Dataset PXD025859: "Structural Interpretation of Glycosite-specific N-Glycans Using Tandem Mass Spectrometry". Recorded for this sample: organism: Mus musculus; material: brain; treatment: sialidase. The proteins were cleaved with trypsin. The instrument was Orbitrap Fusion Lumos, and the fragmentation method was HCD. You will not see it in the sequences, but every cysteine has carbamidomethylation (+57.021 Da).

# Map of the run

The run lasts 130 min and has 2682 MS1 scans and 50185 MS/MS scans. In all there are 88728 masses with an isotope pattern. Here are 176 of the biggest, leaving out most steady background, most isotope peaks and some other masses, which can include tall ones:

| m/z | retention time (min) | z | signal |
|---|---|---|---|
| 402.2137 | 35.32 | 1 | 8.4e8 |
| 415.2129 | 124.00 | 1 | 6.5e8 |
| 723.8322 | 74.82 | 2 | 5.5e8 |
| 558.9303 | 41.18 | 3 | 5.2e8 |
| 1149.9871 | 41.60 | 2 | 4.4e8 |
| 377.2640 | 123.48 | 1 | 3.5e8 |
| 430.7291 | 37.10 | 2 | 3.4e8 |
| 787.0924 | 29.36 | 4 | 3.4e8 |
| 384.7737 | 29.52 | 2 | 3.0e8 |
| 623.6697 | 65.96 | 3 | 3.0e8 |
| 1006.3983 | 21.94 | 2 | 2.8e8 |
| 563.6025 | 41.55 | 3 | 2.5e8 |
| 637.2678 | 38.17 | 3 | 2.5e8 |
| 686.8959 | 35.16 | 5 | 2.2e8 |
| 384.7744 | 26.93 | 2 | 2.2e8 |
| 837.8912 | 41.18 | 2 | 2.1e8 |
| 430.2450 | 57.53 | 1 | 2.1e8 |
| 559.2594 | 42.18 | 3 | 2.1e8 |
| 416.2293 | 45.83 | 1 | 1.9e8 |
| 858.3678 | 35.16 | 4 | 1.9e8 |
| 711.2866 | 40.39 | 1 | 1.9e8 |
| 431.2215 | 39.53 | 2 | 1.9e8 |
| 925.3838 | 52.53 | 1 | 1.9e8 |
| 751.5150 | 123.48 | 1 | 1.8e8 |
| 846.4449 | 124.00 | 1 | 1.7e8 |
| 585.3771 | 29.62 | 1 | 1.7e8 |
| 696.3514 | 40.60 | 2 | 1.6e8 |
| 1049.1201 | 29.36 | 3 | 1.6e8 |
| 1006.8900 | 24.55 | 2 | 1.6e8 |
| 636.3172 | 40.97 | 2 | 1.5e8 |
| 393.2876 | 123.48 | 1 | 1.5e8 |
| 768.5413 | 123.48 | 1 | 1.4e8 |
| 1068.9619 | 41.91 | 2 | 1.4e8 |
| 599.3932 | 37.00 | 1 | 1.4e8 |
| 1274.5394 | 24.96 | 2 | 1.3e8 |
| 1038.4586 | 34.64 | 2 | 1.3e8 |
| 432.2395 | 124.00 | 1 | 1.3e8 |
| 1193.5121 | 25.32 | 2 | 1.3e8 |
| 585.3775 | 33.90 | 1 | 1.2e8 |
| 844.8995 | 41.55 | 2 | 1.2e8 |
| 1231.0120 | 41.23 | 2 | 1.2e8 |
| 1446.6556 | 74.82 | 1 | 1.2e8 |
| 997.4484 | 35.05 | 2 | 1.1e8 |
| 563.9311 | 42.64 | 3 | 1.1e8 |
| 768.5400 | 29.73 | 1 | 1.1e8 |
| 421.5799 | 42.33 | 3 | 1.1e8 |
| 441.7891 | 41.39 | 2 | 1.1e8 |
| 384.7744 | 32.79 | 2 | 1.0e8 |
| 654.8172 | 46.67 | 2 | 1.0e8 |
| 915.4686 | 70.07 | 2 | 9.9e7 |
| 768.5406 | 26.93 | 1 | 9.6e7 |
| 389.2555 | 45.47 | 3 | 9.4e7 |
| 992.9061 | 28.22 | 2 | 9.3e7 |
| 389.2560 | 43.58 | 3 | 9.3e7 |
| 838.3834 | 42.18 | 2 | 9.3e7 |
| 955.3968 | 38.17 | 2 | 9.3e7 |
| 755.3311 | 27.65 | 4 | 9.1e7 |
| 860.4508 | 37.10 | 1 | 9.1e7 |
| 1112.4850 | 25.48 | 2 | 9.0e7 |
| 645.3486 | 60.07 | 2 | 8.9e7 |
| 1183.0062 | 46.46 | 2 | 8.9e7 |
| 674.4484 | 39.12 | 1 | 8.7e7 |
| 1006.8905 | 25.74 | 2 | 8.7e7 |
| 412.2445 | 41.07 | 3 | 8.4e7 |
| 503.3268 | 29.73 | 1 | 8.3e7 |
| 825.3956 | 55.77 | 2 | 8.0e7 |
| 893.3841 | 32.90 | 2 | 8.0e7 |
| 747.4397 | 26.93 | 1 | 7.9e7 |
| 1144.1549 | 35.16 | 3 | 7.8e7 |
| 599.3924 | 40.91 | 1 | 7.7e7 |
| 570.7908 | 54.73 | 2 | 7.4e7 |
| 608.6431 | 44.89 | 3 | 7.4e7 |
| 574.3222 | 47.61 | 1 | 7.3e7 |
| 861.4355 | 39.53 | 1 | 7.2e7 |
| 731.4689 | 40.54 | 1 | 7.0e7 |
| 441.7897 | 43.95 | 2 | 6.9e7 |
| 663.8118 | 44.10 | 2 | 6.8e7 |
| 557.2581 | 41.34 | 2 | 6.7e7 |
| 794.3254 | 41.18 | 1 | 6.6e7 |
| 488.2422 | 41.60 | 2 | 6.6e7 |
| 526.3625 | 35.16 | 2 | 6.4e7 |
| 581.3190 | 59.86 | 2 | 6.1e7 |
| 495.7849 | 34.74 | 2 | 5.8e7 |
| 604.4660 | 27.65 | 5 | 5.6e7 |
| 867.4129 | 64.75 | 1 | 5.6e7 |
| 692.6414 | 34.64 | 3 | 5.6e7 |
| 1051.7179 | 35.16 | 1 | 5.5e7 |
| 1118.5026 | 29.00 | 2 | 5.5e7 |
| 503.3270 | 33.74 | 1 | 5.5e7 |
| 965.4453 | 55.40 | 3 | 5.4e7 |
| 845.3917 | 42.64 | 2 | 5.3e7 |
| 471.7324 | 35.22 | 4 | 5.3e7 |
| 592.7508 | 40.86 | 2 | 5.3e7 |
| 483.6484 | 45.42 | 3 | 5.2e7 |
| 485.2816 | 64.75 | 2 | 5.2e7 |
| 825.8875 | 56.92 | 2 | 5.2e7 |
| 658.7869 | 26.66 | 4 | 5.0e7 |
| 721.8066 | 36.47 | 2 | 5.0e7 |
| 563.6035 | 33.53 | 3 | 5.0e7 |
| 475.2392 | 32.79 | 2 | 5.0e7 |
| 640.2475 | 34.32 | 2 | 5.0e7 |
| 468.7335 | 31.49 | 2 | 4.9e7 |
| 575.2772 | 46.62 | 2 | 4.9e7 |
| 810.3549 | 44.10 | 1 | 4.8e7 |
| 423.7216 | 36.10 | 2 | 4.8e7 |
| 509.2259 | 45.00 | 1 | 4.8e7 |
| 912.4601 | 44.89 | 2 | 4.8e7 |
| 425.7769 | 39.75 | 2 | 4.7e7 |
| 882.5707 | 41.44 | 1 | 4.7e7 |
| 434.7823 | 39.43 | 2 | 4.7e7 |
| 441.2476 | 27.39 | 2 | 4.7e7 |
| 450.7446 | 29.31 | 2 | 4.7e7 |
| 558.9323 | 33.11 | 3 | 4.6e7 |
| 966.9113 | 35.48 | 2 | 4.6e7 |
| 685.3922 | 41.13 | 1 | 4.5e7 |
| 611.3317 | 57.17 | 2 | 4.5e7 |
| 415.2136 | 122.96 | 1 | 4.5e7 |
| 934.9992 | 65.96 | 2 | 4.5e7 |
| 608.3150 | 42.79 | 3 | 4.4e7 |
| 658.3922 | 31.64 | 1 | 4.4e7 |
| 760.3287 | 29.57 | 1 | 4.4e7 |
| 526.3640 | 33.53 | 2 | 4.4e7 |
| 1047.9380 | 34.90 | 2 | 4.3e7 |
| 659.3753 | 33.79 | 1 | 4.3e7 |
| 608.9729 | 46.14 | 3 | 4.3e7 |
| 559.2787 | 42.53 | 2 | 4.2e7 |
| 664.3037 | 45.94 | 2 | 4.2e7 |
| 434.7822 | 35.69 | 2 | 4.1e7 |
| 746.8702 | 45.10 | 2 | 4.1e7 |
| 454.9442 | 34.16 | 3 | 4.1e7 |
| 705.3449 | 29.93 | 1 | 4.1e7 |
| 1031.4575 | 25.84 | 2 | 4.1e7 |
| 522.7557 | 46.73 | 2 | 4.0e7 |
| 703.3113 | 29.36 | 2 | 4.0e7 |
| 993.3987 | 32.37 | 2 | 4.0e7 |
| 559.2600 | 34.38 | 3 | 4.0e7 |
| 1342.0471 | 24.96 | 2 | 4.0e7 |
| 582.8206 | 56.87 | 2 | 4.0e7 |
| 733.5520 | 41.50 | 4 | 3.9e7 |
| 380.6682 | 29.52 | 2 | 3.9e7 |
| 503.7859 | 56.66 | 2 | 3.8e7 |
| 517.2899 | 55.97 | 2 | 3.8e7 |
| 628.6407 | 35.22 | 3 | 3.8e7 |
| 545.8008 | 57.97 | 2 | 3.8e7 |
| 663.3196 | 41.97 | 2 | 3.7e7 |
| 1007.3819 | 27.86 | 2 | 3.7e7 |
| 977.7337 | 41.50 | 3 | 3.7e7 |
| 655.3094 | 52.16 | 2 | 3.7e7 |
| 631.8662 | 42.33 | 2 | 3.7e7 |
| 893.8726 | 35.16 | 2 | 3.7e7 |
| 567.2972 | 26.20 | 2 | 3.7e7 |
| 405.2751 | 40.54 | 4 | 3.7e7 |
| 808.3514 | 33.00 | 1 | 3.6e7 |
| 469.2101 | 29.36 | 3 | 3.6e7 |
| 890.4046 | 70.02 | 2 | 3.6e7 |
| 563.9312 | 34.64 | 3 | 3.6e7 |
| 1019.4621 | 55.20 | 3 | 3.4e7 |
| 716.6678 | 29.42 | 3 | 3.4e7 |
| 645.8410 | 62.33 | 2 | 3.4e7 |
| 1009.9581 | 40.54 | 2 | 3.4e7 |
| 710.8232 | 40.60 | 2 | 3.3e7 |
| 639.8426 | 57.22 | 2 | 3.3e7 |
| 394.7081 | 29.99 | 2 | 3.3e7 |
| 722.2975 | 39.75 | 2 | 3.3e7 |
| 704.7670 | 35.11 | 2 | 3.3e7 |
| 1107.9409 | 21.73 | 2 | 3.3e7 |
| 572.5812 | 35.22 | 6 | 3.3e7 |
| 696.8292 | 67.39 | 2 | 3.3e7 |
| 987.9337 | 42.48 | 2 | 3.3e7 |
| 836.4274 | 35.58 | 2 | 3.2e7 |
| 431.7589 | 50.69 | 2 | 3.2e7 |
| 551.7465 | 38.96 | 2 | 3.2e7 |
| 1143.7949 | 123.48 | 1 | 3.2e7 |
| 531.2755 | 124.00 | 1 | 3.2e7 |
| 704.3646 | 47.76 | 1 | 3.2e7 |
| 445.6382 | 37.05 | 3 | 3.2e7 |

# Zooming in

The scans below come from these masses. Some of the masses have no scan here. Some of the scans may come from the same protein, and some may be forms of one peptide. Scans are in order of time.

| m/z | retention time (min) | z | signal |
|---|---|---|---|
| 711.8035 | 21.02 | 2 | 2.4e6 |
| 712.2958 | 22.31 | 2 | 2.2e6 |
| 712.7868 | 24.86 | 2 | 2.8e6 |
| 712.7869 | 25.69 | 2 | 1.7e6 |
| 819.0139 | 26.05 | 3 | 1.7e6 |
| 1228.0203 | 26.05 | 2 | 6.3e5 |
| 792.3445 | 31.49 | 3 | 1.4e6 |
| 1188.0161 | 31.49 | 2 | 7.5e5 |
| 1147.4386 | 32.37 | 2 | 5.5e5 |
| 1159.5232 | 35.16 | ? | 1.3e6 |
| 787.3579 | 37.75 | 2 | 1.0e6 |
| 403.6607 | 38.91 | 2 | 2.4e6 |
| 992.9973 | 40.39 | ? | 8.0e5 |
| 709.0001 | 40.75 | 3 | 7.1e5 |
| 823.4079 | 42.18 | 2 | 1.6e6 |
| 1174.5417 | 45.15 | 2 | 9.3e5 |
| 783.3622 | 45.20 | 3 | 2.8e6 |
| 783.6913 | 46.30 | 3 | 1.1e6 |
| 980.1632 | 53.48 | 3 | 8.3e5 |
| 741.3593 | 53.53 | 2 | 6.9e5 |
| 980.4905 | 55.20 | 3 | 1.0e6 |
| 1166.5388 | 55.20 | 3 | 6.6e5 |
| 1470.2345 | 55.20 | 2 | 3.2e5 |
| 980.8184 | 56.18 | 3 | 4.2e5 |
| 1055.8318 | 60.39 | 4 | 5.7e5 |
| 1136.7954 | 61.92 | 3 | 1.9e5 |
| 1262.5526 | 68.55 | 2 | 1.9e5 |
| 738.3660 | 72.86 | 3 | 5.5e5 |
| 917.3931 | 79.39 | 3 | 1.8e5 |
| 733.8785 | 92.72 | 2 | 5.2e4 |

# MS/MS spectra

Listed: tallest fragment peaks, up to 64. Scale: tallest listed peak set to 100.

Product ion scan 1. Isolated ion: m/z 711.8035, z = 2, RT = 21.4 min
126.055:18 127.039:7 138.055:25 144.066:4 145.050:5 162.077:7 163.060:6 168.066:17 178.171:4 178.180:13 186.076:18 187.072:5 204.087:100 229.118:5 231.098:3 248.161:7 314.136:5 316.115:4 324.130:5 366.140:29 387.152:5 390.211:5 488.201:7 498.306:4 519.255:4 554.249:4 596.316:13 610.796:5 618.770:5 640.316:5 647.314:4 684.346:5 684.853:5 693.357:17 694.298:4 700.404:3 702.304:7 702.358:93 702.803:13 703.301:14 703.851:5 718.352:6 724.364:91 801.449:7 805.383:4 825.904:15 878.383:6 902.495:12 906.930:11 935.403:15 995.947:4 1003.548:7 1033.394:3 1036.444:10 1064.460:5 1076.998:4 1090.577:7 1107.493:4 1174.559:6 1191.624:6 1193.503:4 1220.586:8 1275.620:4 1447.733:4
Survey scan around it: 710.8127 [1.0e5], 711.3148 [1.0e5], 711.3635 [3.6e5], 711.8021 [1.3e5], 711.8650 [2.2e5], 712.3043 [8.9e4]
Annotated peaks:
390.211,y3+ +SQR
519.255,y4+ +E
647.314,y5+ +Q
718.352,y6+ +A
878.383,y7+ +C
935.403,y8+ +G
1036.444,y9+ +T
1107.493,y10+ +A
554.249,y10++
618.770,y11++ +E
187.072,b2+ +GE
316.115,b3+ +E
387.152,b4+ +A
488.201,b5+ +T
1033.394,b10+
702.803,precursor-H2O++
703.301,precursor-H2O++ M+1
Best match: GEEATGCAQESQR - probable
Protein: CaM kinase-like vesicle-associated protein (Camkv, Q3UHL1)

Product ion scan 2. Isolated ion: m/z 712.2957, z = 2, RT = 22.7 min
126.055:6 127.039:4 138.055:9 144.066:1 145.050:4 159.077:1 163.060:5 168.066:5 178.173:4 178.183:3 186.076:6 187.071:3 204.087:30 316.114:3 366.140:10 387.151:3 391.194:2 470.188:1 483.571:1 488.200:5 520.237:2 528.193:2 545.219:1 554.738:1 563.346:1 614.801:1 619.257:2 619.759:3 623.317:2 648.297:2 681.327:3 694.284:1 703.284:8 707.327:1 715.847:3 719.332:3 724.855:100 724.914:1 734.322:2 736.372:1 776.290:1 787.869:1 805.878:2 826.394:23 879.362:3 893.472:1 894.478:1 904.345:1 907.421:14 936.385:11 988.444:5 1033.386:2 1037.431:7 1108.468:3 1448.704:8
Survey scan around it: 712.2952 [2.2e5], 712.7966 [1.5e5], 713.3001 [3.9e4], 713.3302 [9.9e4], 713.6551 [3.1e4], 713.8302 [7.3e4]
Against scan 1, the neutral mass is about 0.98 Da heavier. Recurring here: that scan's b2+, b3+, b4+, b5+ and b10+. Shifted by that mass: that scan's y3+ to 391.194, y4+ to 520.237, y5+ to 648.297, y6+ to 719.332, y7+ to 879.362.
Annotated peaks:
391.194,y3+ +SQ(+0.98)R
520.237,y4+ +E
648.297,y5+ +Q
719.332,y6+ +A
879.362,y7+ +C
936.385,y8+ +G
1037.431,y9+ +T
1108.468,y10+ +A
554.738,y10++
619.257,y11++ +E
187.071,b2+ +GE
316.114,b3+ +E
387.151,b4+ +A
488.200,b5+ +T
545.219,b6+ +G
776.290,b8+ +CA
904.345,b9+ +Q
1033.386,b10+ +E
470.188,b5-H2O+
159.077,a2+
703.284,precursor-H2O++
619.759,y11++ M+1
Best match: GEEATGCAQESQ(+0.98)R - probable
Protein: CaM kinase-like vesicle-associated protein (Camkv, Q3UHL1)

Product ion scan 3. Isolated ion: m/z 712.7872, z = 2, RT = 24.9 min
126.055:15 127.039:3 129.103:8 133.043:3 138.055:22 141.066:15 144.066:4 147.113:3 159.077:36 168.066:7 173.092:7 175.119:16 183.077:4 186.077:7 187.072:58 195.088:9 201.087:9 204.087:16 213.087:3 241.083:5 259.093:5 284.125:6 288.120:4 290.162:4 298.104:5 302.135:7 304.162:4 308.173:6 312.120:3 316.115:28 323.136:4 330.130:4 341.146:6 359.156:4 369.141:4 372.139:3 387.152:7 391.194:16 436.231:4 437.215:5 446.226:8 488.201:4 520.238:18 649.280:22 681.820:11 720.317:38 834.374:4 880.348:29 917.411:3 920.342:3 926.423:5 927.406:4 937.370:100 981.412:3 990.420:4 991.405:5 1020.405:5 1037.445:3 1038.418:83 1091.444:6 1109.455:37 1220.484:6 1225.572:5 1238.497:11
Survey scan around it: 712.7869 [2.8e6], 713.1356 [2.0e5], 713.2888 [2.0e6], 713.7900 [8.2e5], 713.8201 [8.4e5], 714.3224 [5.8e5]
Relative to scan 2, this peptide measures about 0.98 Da heavier. Shared peaks include that scan's b2+, b3+, b4+, b5+, y3+ and y4+. Moved by the same mass: scan 2's y5+ to 649.280, y6+ to 720.317, y7+ to 880.348, y8+ to 937.370, y9+ to 1038.418.
Annotated peaks:
175.119,y1+ +R
304.162,y2+ +Q(+0.98)
391.194,y3+ +S
520.238,y4+ +E
649.280,y5+ +Q(+0.98)
720.317,y6+ +A
880.348,y7+ +C
937.370,y8+ +G
1038.418,y9+ +T
1109.455,y10+ +A
1238.497,y11+ +E
187.072,b2+ +GE
316.115,b3+ +E
387.152,b4+ +A
488.201,b5+ +T
920.342,y8-NH3+
1020.405,y9-H2O+
1091.444,y10-H2O+
1220.484,y11-H2O+
298.104,b3-H2O+
369.141,b4-H2O+
159.077,a2+
288.120,a3+
359.156,a4+
173.092,internal AT
183.077,internal EA-H2O
201.087,internal EA
241.083,internal EE-H2O
259.093,internal EE
284.125,internal EAT-H2O
302.135,internal EAT
312.120,internal EEA-H2O
330.130,internal EEA
133.043,imm(C(cam))
Best match: GEEATGCAQ(+0.98)ESQ(+0.98)R - confident
Protein: CaM kinase-like vesicle-associated protein (Camkv, Q3UHL1)

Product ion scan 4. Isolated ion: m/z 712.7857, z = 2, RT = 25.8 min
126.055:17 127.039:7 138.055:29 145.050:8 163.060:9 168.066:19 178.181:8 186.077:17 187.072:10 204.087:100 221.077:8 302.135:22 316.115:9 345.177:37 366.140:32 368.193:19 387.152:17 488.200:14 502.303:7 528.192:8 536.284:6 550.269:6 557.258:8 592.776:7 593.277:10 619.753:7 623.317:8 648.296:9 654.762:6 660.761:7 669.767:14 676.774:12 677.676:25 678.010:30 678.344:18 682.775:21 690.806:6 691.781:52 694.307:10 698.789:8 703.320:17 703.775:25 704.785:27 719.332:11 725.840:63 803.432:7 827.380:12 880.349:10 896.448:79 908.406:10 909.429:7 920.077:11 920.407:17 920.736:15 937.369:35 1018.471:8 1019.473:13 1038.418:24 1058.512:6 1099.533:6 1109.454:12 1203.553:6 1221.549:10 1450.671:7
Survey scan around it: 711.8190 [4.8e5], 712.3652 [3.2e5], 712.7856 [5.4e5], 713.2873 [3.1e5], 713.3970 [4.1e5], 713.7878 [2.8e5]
Annotated peaks: no ion series assigned
Best match: unassigned

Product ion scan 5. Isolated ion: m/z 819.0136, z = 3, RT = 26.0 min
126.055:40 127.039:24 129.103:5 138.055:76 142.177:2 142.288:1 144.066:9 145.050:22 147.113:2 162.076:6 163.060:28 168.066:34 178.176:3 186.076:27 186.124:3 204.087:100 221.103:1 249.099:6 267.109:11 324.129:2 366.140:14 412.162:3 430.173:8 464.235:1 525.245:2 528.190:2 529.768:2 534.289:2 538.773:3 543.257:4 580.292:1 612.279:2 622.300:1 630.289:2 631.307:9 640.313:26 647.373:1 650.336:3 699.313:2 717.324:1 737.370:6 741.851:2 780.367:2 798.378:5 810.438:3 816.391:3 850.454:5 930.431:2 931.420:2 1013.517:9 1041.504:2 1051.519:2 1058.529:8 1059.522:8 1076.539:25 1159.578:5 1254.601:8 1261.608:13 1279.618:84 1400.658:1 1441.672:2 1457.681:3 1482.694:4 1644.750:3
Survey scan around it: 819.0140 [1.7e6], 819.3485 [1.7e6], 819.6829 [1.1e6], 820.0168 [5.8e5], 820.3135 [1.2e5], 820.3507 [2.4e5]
Annotated peaks:
147.113,y1+ +K
534.289,y5+
647.373,y6+ +L
810.438,y7+ +Y
267.109,b2+ +EH
430.173,b3+ +Y
543.257,b4+ +L
630.289,b5+ +S
717.324,b6+ +S
816.391,b7+ +V
930.431,b8+ +N
129.103,y1-H2O+
249.099,b2-H2O+
412.162,b3-H2O+
525.245,b4-H2O+
612.279,b5-H2O+
699.313,b6-H2O+
798.378,b7-H2O+
138.055,oxonium HexNAc fragment
144.066,oxonium HexNAc fragment
168.066,oxonium HexNAc-2H2O
186.076,oxonium HexNAc-H2O
204.087,oxonium HexNAc
366.140,oxonium HexHexNAc
528.190,oxonium Hex2HexNAc
538.773,Y0++
640.313,Y1++
741.851,Y2++
1076.539,Y0+
1279.618,Y1+
1482.694,Y2+
1644.750,Y3+
Best match: EHYLSSVN(+1378.48)K - probable
Protein: Plexin-A2 (Plxna2, P70207)

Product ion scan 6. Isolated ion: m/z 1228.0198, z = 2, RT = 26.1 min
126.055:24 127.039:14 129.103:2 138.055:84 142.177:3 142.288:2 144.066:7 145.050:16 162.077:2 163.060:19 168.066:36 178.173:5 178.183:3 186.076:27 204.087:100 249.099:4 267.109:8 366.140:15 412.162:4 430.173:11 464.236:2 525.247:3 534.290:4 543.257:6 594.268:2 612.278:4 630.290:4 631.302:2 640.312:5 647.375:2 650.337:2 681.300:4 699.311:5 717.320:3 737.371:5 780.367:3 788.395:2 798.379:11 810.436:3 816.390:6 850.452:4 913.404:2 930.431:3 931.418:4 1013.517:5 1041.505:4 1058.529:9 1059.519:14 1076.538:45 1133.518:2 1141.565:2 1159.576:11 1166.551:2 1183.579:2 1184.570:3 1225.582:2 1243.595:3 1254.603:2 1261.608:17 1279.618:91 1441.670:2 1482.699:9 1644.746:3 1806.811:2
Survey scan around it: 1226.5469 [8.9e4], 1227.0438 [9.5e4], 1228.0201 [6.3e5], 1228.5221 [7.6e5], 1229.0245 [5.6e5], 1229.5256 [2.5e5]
Annotated peaks:
534.290,y5+
647.375,y6+ +L
810.436,y7+ +Y
267.109,b2+ +EH
430.173,b3+ +Y
543.257,b4+ +L
630.290,b5+ +S
717.320,b6+ +S
816.390,b7+ +V
930.431,b8+ +N
129.103,y1-H2O+
249.099,b2-H2O+
412.162,b3-H2O+
525.247,b4-H2O+
612.278,b5-H2O+
699.311,b6-H2O+
798.379,b7-H2O+
913.404,b8-NH3+
788.395,a7+
138.055,oxonium HexNAc fragment
144.066,oxonium HexNAc fragment
168.066,oxonium HexNAc-2H2O
186.076,oxonium HexNAc-H2O
204.087,oxonium HexNAc
366.140,oxonium HexHexNAc
640.312,Y1++
1076.538,Y0+
1279.618,Y1+
1482.699,Y2+
1644.746,Y3+
1806.811,Y4+
Best match: EHYLSSVNK plus an N-glycan near 1378 Da; its composition is open - probable
Protein: Plexin-A2 (Plxna2, P70207)

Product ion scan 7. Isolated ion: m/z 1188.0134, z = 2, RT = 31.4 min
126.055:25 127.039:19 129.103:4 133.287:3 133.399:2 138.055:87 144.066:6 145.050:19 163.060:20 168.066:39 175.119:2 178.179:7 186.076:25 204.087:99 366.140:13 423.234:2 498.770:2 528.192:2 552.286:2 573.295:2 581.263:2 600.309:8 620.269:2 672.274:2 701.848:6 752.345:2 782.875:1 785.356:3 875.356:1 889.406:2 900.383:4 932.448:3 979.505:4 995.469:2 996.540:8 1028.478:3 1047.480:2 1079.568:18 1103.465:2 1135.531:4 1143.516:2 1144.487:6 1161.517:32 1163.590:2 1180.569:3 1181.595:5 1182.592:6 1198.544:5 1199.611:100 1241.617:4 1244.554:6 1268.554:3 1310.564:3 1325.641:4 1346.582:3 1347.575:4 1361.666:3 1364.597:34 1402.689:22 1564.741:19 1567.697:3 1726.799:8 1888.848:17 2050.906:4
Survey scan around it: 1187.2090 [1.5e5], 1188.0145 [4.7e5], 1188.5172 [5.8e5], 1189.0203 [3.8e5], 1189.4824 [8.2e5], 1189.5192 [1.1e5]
Annotated peaks:
175.119,y1+ +R
423.234,y3+ +TF
138.055,oxonium HexNAc fragment
144.066,oxonium HexNAc fragment
168.066,oxonium HexNAc-2H2O
186.076,oxonium HexNAc-H2O
204.087,oxonium HexNAc
366.140,oxonium HexHexNAc
498.770,Y0++
528.192,oxonium Hex2HexNAc
600.309,Y1++
701.848,Y2++
782.875,Y3++
996.540,Y0+
1199.611,Y1+
1402.689,Y2+
1564.741,Y3+
1726.799,Y4+
1888.848,Y5+
Best match: KMSN(+1378.48)ITFR - probable
Protein: Prenylcysteine oxidase 1 (Pcyox1, Q9CQF9)

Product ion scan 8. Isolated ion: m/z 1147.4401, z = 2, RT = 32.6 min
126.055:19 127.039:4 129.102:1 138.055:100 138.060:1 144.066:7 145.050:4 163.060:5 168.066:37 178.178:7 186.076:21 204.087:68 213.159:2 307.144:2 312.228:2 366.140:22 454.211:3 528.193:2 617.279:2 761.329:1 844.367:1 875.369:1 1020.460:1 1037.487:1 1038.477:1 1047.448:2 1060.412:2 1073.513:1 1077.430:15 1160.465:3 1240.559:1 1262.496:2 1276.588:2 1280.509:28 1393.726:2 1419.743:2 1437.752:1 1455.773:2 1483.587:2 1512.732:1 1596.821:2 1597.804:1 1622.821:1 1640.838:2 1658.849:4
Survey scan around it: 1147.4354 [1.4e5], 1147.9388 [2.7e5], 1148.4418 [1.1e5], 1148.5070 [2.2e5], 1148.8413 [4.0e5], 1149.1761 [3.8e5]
Annotated peaks:
307.144,y2+ +CK
454.211,y3+ +F
617.279,y4+ +Y
761.329,y6+ +GS
875.369,y7+ +N
129.102,y1-H2O+
138.055,oxonium HexNAc fragment
144.066,oxonium HexNAc fragment
168.066,oxonium HexNAc-2H2O
186.076,oxonium HexNAc-H2O
204.087,oxonium HexNAc
366.140,oxonium HexHexNAc
528.193,oxonium Hex2HexNAc
1077.430,Y0+
1280.509,Y1+
1483.587,Y2+
Best match: SDNGSYFCK with an N-glycan of about 1216 Da, composition not settled - probable
Protein: Tyrosine-protein kinase Mer (Mertk, Q60805)

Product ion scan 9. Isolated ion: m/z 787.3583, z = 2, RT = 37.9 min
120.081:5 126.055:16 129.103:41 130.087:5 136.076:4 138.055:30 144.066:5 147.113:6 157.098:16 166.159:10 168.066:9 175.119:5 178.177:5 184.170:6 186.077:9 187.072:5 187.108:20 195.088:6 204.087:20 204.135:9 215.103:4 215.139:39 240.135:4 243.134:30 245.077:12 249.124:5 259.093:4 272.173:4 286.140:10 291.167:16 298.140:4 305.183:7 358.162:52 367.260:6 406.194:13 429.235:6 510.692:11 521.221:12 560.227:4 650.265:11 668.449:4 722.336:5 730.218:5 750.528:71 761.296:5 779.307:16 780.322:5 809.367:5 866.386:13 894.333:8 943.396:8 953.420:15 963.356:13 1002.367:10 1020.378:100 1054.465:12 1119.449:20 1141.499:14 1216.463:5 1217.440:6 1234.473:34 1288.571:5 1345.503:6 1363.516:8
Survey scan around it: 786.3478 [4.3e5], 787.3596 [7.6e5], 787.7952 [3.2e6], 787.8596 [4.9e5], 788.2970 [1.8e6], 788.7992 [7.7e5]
Annotated peaks:
147.113,y1+ +K
204.135,y2+ +G
305.183,y3+ +T
722.336,y7+
809.367,y8+ +S
866.386,y9+ +G
953.420,y10+ +S
1054.465,y11+ +T
1141.499,y12+ +S
1288.571,y13+ +F
157.098,b2+ +GV
286.140,b3+ +E
130.087,y1-NH3+
187.108,y2-NH3+
129.103,a2+
120.081,imm(F)
Best match: GVEFSTSGSSNTDTGK - confident
Protein: Non-selective voltage-gated ion channel VDAC2 (Vdac2, Q60930)

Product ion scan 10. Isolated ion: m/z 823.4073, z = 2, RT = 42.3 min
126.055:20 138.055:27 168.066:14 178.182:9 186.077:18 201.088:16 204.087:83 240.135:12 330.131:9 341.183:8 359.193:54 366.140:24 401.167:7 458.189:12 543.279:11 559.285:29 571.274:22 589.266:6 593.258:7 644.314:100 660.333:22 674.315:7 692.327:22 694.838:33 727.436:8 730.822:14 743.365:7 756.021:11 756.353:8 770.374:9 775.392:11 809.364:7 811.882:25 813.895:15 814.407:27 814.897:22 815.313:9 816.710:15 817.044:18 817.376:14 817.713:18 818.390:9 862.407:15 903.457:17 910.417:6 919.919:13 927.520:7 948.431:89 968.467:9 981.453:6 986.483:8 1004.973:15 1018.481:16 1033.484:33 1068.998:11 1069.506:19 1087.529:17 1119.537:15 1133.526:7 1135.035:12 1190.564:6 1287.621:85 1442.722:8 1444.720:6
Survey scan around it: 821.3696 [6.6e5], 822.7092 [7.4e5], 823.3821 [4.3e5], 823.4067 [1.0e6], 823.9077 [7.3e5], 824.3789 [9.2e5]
Annotated peaks:
559.285,y5+
660.333,y6+ +T
903.457,y9+ +GSV
1018.481,y10+ +D
1119.537,y11+ +T
1190.564,y12+ +A
1287.621,y13+ +P
644.314,y13++
694.838,y14++ +T
359.193,b4+
743.365,b8+
986.483,b11+ +GSV
1087.529,b12+ +T
240.135,b3-H2O+
341.183,b4-H2O+
968.467,b11-H2O+
814.407,precursor-H2O++
814.897,precursor-NH3++
Best match: GSITPATDGSVTPATDR - confident
Protein: CaM kinase-like vesicle-associated protein (Camkv, Q3UHL1)

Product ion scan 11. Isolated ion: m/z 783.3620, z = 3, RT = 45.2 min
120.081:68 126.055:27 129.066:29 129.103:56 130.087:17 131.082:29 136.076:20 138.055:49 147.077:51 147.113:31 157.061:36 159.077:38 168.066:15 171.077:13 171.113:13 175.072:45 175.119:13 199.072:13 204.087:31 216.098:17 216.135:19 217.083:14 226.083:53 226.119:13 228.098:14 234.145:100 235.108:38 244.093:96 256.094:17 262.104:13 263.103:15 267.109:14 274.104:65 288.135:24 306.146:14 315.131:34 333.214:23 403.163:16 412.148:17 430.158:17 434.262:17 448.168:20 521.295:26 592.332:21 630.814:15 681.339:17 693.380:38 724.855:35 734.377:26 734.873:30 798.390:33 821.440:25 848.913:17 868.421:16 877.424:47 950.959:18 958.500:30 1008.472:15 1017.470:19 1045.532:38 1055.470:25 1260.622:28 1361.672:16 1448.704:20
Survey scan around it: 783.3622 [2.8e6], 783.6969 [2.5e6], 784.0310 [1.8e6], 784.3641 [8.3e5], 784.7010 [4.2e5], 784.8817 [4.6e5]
Annotated peaks:
147.113,y1+ +K
234.145,y2+ +S
333.214,y3+ +V
434.262,y4+ +T
521.295,y5+ +S
592.332,y6+ +A
693.380,y7+ +T
821.440,y8+ +Q
958.500,y9+ +H
1045.532,y10+ +S
1260.622,y12+ +SQ
630.814,y12++
1361.672,y13+ +T
681.339,y13++
1448.704,y14+ +S
724.855,y14++
798.390,y15++ +F
848.913,y16++ +T
877.424,y17++ +G
950.959,y18++ +F
1008.472,y19++ +D
175.072,b2+ +SS
262.104,b3+ +S
448.168,b5+ +AD
129.103,y1-H2O+
130.087,y1-NH3+
216.135,y2-H2O+
868.421,y17-H2O++
157.061,b2-H2O+
244.093,b3-H2O+
315.131,b4-H2O+
430.158,b5-H2O+
147.077,a2+
131.082,internal SA-CO
159.077,internal SA
216.098,internal SQ
235.108,internal FS
256.094,internal SAD-H2O
263.103,internal DF
274.104,internal SAD
288.135,internal FGT-H2O
306.146,internal FGT
120.081,imm(F)
Best match: SSSADFGTFSTSQSHQTASTVSK - confident
Protein: Arf-GAP domain and FG repeat-containing protein 1 (Agfg1, Q8K2K6)

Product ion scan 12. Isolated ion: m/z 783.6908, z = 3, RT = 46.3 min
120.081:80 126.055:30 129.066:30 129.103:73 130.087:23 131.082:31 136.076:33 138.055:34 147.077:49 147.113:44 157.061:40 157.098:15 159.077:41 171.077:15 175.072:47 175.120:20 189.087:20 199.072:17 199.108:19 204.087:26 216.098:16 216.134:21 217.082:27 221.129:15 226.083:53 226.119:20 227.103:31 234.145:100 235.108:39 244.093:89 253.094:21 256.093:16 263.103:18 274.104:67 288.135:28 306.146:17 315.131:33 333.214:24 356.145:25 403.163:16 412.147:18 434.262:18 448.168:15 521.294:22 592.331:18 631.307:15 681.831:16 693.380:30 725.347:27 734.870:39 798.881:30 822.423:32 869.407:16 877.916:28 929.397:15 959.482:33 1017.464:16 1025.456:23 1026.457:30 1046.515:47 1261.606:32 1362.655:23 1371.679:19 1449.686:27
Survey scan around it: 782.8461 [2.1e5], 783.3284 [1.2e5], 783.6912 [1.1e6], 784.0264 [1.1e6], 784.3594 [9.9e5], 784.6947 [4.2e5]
Against scan 11, this peptide measures about 0.99 Da heavier. Recurring here: that scan's b5+, y1+, y2+, y3+, y4+, y5+, y6+ and y7+. Shifted by that mass, divided by the ion's charge: scan 11's y8+ to 822.423, y9+ to 959.482, y10+ to 1046.515, y12+ to 1261.606, y12++ to 631.307.
Annotated peaks:
147.113,y1+ +K
234.145,y2+ +S
333.214,y3+ +V
434.262,y4+ +T
521.294,y5+ +S
592.331,y6+ +A
693.380,y7+ +T
822.423,y8+ +Q(+0.98)
959.482,y9+ +H
1046.515,y10+ +S
1261.606,y12+ +SQ
631.307,y12++
1362.655,y13+ +T
681.831,y13++
1449.686,y14+ +S
725.347,y14++
798.881,y15++ +F
877.916,y17++ +GT
175.072,b2+ +SS
448.168,b5+ +SAD
129.103,y1-H2O+
130.087,y1-NH3+
216.134,y2-H2O+
869.407,y17-NH3++
157.061,b2-H2O+
244.093,b3-H2O+
315.131,b4-H2O+
147.077,a2+
131.082,internal SA-CO
159.077,internal SA
171.077,internal ST-H2O
189.087,internal ST
216.098,internal SQ
235.108,internal FS
256.093,internal SAD-H2O
263.103,internal DF
274.104,internal SAD
288.135,internal FGT-H2O
306.146,internal FGT
120.081,imm(F)
Best match: SSSADFGTFSTSQSHQ(+0.98)TASTVSK - confident
Protein: Arf-GAP domain and FG repeat-containing protein 1 (Agfg1, Q8K2K6)

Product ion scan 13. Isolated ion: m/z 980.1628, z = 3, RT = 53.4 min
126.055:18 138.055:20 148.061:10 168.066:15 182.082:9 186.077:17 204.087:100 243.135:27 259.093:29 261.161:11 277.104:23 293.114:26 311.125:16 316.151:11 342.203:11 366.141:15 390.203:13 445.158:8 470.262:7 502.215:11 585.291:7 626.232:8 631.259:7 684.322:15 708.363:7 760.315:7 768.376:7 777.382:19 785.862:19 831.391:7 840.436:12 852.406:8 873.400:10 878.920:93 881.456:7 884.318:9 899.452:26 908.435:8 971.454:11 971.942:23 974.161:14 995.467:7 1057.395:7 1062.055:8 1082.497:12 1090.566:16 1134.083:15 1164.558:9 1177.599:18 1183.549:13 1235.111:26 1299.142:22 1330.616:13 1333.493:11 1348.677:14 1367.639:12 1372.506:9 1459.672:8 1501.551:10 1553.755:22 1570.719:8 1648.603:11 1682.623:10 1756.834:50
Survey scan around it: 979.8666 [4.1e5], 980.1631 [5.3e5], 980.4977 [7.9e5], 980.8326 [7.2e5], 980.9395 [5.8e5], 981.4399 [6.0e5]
Annotated peaks:
768.376,y8+
881.456,y9+ +L
840.436,y17++
1062.055,y22++
1090.566,y23++ +G
1134.083,y24++ +S
1177.599,y25++ +S
1235.111,y26++ +D
1299.142,y27++ +Q
1348.677,y28++ +V
899.452,y28+++
243.135,b2+ +IE
342.203,b3+ +V
470.262,b4+ +Q
585.291,b5+ +D
873.400,b9+
708.363,b14++
390.203,y4-H2O+
974.161,precursor-H2O+++
Best match: IEVQDSSGGTTALRPSASTQALSSSVSSSK - probable
Protein: DNA damage-binding protein 1 (Ddb1, Q3U1J4)

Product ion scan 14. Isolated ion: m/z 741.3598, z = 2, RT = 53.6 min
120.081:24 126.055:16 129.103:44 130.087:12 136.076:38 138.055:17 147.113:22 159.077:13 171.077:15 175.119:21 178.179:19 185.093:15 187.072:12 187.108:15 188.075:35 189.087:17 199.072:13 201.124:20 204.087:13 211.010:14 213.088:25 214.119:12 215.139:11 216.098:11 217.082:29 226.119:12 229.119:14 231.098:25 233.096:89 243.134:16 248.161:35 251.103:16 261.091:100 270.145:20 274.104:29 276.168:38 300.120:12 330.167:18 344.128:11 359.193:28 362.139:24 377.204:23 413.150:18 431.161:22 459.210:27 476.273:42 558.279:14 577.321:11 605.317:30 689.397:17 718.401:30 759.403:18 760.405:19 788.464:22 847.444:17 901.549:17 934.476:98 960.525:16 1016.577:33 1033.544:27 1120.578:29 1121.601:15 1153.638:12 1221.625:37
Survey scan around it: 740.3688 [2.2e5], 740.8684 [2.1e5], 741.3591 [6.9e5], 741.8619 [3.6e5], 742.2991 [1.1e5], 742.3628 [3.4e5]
Annotated peaks:
147.113,y1+ +K
248.161,y2+ +T
377.204,y3+ +E
476.273,y4+ +V
605.317,y5+ +Q(+0.98)
718.401,y6+ +I
847.444,y7+ +E
934.476,y8+ +S
1033.544,y9+ +V
1120.578,y10+ +S
1221.625,y11+ +T
261.091,b2+ +ME
362.139,b3+ +T
129.103,y1-H2O+
130.087,y1-NH3+
359.193,y3-H2O+
344.128,b3-H2O+
431.161,b4-H2O+
233.096,a2+
171.077,internal TS-H2O
187.108,internal SV
189.087,internal TS
199.072,internal SE-H2O
201.124,internal Q(+0.98)V-CO
213.088,internal ET-H2O
215.139,internal EI-CO
217.082,internal SE
229.119,internal Q(+0.98)V
231.098,internal ET
243.134,internal EI
330.167,internal SEI
459.210,internal SEIQ(+0.98)
Best match: METSVSEIQ(+0.98)VETK - confident
Protein: A-kinase anchor protein 5 (Akap5, D3YVF0)

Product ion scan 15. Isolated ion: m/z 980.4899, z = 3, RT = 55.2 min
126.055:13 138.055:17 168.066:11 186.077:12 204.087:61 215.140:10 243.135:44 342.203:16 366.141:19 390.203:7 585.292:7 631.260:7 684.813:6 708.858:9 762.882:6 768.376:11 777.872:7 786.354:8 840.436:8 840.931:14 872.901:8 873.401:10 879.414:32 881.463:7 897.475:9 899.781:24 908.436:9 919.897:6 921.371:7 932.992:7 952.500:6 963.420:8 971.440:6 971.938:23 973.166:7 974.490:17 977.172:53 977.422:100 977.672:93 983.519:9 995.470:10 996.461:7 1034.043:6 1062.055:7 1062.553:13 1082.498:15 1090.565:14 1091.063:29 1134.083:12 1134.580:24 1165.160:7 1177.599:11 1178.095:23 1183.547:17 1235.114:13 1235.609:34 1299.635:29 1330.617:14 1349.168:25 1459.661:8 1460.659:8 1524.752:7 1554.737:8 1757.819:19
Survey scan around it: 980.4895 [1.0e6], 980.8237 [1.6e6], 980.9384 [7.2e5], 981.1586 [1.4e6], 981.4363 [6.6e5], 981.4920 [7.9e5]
Relative to scan 13, the neutral mass is about 0.98 Da heavier. The peaks in common include scan 13's b2+, b3+, b5+, b9+, y8+ and y9+. Shifted by that mass, divided by the ion's charge: scan 13's y17++ to 840.931, y22++ to 1062.553, y23++ to 1091.063, y24++ to 1134.580, y25++ to 1178.095.
Annotated peaks:
768.376,y8+
881.463,y9+ +L
952.500,y10+ +A
1524.752,y16+
762.882,y16++
840.931,y17++ +R
897.475,y18++ +L
932.992,y19++ +A
983.519,y20++ +T
1034.043,y21++ +T
1062.553,y22++ +G
1091.063,y23++ +G
1134.580,y24++ +S
1178.095,y25++ +S
1235.609,y26++ +D
1299.635,y27++ +Q
1349.168,y28++ +V
899.781,y28+++
243.135,b2+ +IE
342.203,b3+ +V
585.292,b5+ +QD
873.401,b9+
390.203,y4-H2O+
215.140,a2+
974.490,precursor-H2O+++
Best match: IEVQDSSGGTTALRPSASTQ(+0.98)ALSSSVSSSK - probable
Protein: DNA damage-binding protein 1 (Ddb1, Q3U1J4)

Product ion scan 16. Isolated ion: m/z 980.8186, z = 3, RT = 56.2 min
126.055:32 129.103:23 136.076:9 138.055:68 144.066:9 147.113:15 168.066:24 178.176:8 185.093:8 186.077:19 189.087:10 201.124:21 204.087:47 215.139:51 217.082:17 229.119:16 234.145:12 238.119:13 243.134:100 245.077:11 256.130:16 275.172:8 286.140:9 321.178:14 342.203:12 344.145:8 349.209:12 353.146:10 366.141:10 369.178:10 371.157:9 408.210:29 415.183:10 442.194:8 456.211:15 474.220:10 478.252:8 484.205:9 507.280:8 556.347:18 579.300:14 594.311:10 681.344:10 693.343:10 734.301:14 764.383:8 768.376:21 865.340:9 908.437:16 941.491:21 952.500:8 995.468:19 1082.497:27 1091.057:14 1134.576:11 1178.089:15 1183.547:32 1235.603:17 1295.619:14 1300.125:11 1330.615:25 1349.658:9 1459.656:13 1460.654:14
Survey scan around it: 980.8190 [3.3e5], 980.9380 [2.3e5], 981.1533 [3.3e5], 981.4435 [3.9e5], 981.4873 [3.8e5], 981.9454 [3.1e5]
Against scan 15, the neutral mass is about 0.99 Da heavier. The peaks in common include that scan's b2+, b3+, y8+, y10+, y23++, y24++, y25++ and y26++. Shifted by that mass, divided by the ion's charge: that scan's y27++ to 1300.125, y28++ to 1349.658.
Annotated peaks:
147.113,y1+ +K
234.145,y2+ +S
321.178,y3+ +S
408.210,y4+ +S
507.280,y5+ +V
594.311,y6+ +S
681.344,y7+ +S
768.376,y8+ +S
952.500,y10+ +AL
1091.057,y23++
1134.576,y24++ +S
1178.089,y25++ +S
1235.603,y26++ +D
1300.125,y27++ +Q(+0.98)
1349.658,y28++ +V
243.134,b2+ +IE
342.203,b3+ +V
129.103,y1-H2O+
215.139,a2+
238.119,internal PSA-H2O
256.130,internal PSA
344.145,internal VQ(+0.98)D
Best match: IEVQ(+0.98)DSSGGTTALRPSASTQ(+0.98)ALSSSVSSSK - confident
Protein: DNA damage-binding protein 1 (Ddb1, Q3U1J4)

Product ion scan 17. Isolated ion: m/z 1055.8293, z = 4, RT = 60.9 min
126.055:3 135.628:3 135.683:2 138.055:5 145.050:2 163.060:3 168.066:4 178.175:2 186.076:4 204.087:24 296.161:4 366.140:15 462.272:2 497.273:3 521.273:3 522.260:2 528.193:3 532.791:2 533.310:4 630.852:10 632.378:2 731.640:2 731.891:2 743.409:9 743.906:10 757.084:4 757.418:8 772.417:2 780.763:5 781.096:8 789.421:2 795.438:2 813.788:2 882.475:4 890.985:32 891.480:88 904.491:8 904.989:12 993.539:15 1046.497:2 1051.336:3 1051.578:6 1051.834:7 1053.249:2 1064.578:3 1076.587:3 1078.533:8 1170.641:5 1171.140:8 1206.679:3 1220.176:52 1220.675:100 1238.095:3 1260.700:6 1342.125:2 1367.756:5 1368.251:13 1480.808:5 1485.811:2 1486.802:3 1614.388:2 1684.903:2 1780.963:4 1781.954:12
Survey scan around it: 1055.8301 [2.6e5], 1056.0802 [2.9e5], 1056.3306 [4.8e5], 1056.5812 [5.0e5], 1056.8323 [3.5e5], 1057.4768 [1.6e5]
Annotated peaks: no ion series assigned
Best match: unidentified

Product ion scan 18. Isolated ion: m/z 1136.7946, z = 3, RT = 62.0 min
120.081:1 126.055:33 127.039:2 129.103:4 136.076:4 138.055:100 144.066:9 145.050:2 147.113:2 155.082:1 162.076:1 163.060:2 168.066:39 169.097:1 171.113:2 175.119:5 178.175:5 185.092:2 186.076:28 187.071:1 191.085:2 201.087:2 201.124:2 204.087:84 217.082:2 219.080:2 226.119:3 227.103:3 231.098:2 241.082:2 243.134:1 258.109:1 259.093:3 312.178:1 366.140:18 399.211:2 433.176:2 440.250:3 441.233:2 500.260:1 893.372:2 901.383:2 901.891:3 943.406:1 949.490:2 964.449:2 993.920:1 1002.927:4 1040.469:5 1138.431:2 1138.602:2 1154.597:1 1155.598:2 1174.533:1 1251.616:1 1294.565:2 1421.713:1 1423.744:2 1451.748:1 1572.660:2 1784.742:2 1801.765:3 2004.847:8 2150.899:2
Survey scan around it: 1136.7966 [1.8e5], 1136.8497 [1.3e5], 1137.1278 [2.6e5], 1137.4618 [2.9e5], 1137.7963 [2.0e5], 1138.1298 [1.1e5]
Annotated peaks:
175.119,y1+ +R
312.178,y2+ +H
399.211,y3+ +S
500.260,y4+ +T
219.080,b2+ +SM
433.176,b4+ +VD
191.085,a2+
138.055,oxonium HexNAc fragment
144.066,oxonium HexNAc fragment
168.066,oxonium HexNAc-2H2O
186.076,oxonium HexNAc-H2O
204.087,oxonium HexNAc
366.140,oxonium HexHexNAc
901.383,Y0++
1002.927,Y1++
1801.765,Y0+
2004.847,Y1+
2150.899,Y1+Fuc+
217.082,internal TD
120.081,imm(F)
901.891,Y0++ M+1
Best match: SMVDFMNTDN(+1606.59)FTSHR - probable
Protein: Noelin (Olfm1, O88998)

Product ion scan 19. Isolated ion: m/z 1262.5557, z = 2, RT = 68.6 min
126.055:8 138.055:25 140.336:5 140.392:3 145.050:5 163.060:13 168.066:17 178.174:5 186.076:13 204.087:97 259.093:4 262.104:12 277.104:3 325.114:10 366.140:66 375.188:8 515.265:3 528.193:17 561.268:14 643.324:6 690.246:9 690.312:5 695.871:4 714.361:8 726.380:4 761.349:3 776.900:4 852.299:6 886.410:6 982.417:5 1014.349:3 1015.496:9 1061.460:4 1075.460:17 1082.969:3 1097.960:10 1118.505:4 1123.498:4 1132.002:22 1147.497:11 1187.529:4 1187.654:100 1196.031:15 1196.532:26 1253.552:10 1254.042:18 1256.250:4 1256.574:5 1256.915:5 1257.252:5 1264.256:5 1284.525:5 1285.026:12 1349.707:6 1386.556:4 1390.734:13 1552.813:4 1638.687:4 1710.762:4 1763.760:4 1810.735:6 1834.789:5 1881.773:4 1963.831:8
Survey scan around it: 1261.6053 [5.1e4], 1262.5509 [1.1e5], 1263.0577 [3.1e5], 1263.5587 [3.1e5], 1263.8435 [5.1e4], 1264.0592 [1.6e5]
Annotated peaks:
262.104,y2+ +QD
375.188,y3+ +I
561.268,y4+ +W
690.312,y5+ +E
761.349,y6+ +A
1638.687,y14+
1810.735,y16+ +GD
1881.773,y17+ +A
1097.960,y21++
1147.497,y22++ +V
515.265,b6+
643.324,b7+ +Q
714.361,b8+ +A
886.410,b10+ +GD
1763.760,b18+
1834.789,b19+ +A
1963.831,b20+ +E
982.417,b20++
1075.460,b21++ +W
1132.002,b22++ +I
1196.031,b23++ +Q
1123.498,b22-NH3++
1253.552,precursor-H2O++
1254.042,precursor-NH3++
1196.532,b23++ M+1
Best match: MVVGGAQAGDAGTYH(+15.99)CTAAEWIQD - probable
Protein: Immunoglobulin superfamily member 8 (IGSF8, Q969P0, Homo sapiens)

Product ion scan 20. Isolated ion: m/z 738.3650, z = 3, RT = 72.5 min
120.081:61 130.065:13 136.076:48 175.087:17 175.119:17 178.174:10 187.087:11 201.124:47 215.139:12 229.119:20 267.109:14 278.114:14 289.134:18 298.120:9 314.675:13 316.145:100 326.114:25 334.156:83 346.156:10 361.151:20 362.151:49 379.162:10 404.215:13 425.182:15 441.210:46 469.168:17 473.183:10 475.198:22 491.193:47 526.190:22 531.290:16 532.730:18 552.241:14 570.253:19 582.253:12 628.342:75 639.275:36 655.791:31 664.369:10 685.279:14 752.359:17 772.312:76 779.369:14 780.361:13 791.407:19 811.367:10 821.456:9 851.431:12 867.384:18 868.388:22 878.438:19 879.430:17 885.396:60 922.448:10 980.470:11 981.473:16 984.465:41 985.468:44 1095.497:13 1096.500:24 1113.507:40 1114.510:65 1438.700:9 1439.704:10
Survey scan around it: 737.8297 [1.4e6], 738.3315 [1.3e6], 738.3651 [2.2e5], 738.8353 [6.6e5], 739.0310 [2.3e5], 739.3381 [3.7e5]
Annotated peaks:
404.215,y4+
664.369,y6+ +FI
922.448,y8+ +EQ(+0.98)
779.369,b7+
878.438,b8+ +V
201.124,y2-NH3+
120.081,imm(F)
Best match: LGEHNIDVLEGNEQ(+0.98)FIN(+0.98)AAK - unlikely; LGEHN(+0.98)IDVLEGNEQFIN(+0.98)AAK - unlikely
Positional isomers that this scan does not fully resolve.
Protein: Trypsin (P00761, Sus scrofa), a common contaminant, if the peptide is right

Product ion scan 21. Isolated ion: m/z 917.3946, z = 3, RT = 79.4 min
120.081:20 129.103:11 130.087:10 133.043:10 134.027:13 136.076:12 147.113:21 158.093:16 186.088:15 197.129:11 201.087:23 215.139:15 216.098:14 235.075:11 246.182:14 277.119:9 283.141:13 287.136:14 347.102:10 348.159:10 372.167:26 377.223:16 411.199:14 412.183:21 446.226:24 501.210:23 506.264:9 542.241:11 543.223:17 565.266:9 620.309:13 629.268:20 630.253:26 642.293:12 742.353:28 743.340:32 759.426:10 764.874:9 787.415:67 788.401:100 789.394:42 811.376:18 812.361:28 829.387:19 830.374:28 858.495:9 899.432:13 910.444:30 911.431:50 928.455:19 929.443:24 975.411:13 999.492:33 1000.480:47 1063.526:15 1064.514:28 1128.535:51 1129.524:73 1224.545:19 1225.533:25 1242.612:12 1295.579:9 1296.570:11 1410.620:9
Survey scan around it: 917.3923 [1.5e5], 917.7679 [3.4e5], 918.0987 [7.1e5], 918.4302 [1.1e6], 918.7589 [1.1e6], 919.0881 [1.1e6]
Annotated peaks:
372.167,b3+ +AYH
501.210,b4+ +E
629.268,b5+ +Q
742.353,b6+ +L
829.387,b7+ +S
928.455,b8+ +V
999.492,b9+ +A
1128.535,b10+ +E
811.376,b7-H2O+
812.361,b7-NH3+
910.444,b8-H2O+
911.431,b8-NH3+
120.081,imm(F)
133.043,imm(C(cam))
136.076,imm(Y)
Best match: AYHEQLSVAEITS(+79.97)SCFEPNNQM(+15.99)V - unlikely; AYHEQLSVAEIT(+79.97)SSCFEPNNQM(+15.99)V - unlikely; AYHEQLSVAEITSS(+79.97)CFEPNNQM(+15.99)V - unlikely
Positional isomers that this scan does not fully resolve.
Protein: Tubulin alpha-4 chain (P09643, Gallus gallus)

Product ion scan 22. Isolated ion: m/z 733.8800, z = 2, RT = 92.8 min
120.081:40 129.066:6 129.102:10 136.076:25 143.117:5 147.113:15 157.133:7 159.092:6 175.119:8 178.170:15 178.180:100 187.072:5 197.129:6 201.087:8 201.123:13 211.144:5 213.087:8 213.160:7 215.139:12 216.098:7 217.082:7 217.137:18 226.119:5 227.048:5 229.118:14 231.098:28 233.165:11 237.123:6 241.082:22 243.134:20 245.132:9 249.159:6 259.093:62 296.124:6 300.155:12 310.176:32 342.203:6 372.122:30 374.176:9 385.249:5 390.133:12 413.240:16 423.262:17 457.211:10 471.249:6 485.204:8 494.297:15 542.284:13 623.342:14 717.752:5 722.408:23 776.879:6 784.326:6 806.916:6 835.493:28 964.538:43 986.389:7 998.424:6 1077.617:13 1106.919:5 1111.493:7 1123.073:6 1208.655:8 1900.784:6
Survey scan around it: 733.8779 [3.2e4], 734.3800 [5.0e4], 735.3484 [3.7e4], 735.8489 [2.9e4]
Annotated peaks:
147.113,y1+ +K
310.176,y2+ +Y
423.262,y3+ +I
494.297,y4+ +A
623.342,y5+ +Q(+0.98)
722.408,y6+ +V
835.493,y7+ +I
964.538,y8+ +E
1077.617,y9+ +L
1208.655,y10+ +M
259.093,b2+ +EE
390.133,b3+ +M
129.102,y1-H2O+
241.082,b2-H2O+
372.122,b3-H2O+
485.204,b4-H2O+
231.098,a2+
201.087,internal Q(+0.98)A
201.123,internal VQ(+0.98)-CO
213.160,internal IV
215.139,internal LE-CO
217.137,internal ML-CO
229.118,internal VQ(+0.98)
243.134,internal LE
245.132,internal ML
300.155,internal VQ(+0.98)A
342.203,internal EIV
374.176,internal EML
413.240,internal IVQ(+0.98)A
471.249,internal EIVQ(+0.98)
136.076,imm(Y)
Best match: EEMLEIVQ(+0.98)AIYK - confident
Protein: Neuron-specific calcium-binding protein hippocalcin (Hpca, P84075)

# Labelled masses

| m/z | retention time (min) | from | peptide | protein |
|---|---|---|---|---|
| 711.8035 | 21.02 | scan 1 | GEEATGCAQESQR | Camkv |
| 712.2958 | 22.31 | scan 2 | GEEATGCAQESQ(+0.98)R | Camkv |
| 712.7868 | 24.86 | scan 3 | GEEATGCAQ(+0.98)ESQ(+0.98)R | Camkv |
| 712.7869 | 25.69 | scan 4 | unknown | - |
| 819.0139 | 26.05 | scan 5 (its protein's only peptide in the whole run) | EHYLSSVN(+1378.48)K | Plxna2 (rests on one peptide) |
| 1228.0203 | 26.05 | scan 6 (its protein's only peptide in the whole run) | EHYLSSVNK with an N-glycan of about 1378 Da, composition not settled | Plxna2 (rests on one peptide) |
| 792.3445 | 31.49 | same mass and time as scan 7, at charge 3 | KMSN(+1378.48)ITFR | Pcyox1 |
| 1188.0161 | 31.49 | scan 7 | KMSN(+1378.48)ITFR | Pcyox1 |
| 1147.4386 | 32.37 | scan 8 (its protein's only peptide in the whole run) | SDNGSYFCK carrying about 1216 Da of N-glycan of unsettled composition | Mertk (rests on one peptide) |
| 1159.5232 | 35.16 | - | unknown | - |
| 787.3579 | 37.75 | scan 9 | GVEFSTSGSSNTDTGK | Vdac2 |
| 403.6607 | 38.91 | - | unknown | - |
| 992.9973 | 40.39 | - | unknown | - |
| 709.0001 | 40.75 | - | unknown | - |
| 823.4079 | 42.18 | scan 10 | GSITPATDGSVTPATDR | Camkv |
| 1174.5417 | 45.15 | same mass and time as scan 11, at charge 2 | SSSADFGTFSTSQSHQTASTVSK | Agfg1 |
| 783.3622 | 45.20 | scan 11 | SSSADFGTFSTSQSHQTASTVSK | Agfg1 |
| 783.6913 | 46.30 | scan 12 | SSSADFGTFSTSQSHQ(+0.98)TASTVSK | Agfg1 |
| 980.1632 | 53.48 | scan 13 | IEVQDSSGGTTALRPSASTQALSSSVSSSK | Ddb1 |
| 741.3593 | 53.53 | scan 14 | METSVSEIQ(+0.98)VETK | Akap5 |
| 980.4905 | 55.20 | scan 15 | IEVQDSSGGTTALRPSASTQ(+0.98)ALSSSVSSSK | Ddb1 |
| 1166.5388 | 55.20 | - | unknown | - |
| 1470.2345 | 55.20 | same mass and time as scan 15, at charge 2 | IEVQDSSGGTTALRPSASTQ(+0.98)ALSSSVSSSK | Ddb1 |
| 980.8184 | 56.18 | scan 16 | IEVQ(+0.98)DSSGGTTALRPSASTQ(+0.98)ALSSSVSSSK | Ddb1 |
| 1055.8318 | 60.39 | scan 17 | unknown | - |
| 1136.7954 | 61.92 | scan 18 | SMVDFMNTDN(+1606.59)FTSHR | Olfm1 |
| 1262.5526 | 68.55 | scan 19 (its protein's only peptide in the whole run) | MVVGGAQAGDAGTYH(+15.99)CTAAEWIQD | IGSF8 (rests on one peptide) |
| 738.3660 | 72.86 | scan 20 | LGEHNIDVLEGNEQ(+0.98)FIN(+0.98)AAK (only a guess) | Trypsin (P00761) of Sus scrofa, a contaminant, if the peptide is right |
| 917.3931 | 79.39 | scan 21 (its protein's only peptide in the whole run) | AYHEQLSVAEITS(+79.97)SCFEPNNQM(+15.99)V (site uncertain) | Tubulin alpha-4 chain (P09643) (rests on one peptide) |
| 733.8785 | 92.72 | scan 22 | EEMLEIVQ(+0.98)AIYK | Hpca |

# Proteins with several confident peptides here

- Scans 1, 2, 3 and 10: 2 peptides of CaM kinase-like vesicle-associated protein (Camkv, Q3UHL1). These scans cover residues 419-435 and 496-508 of its 512 residues.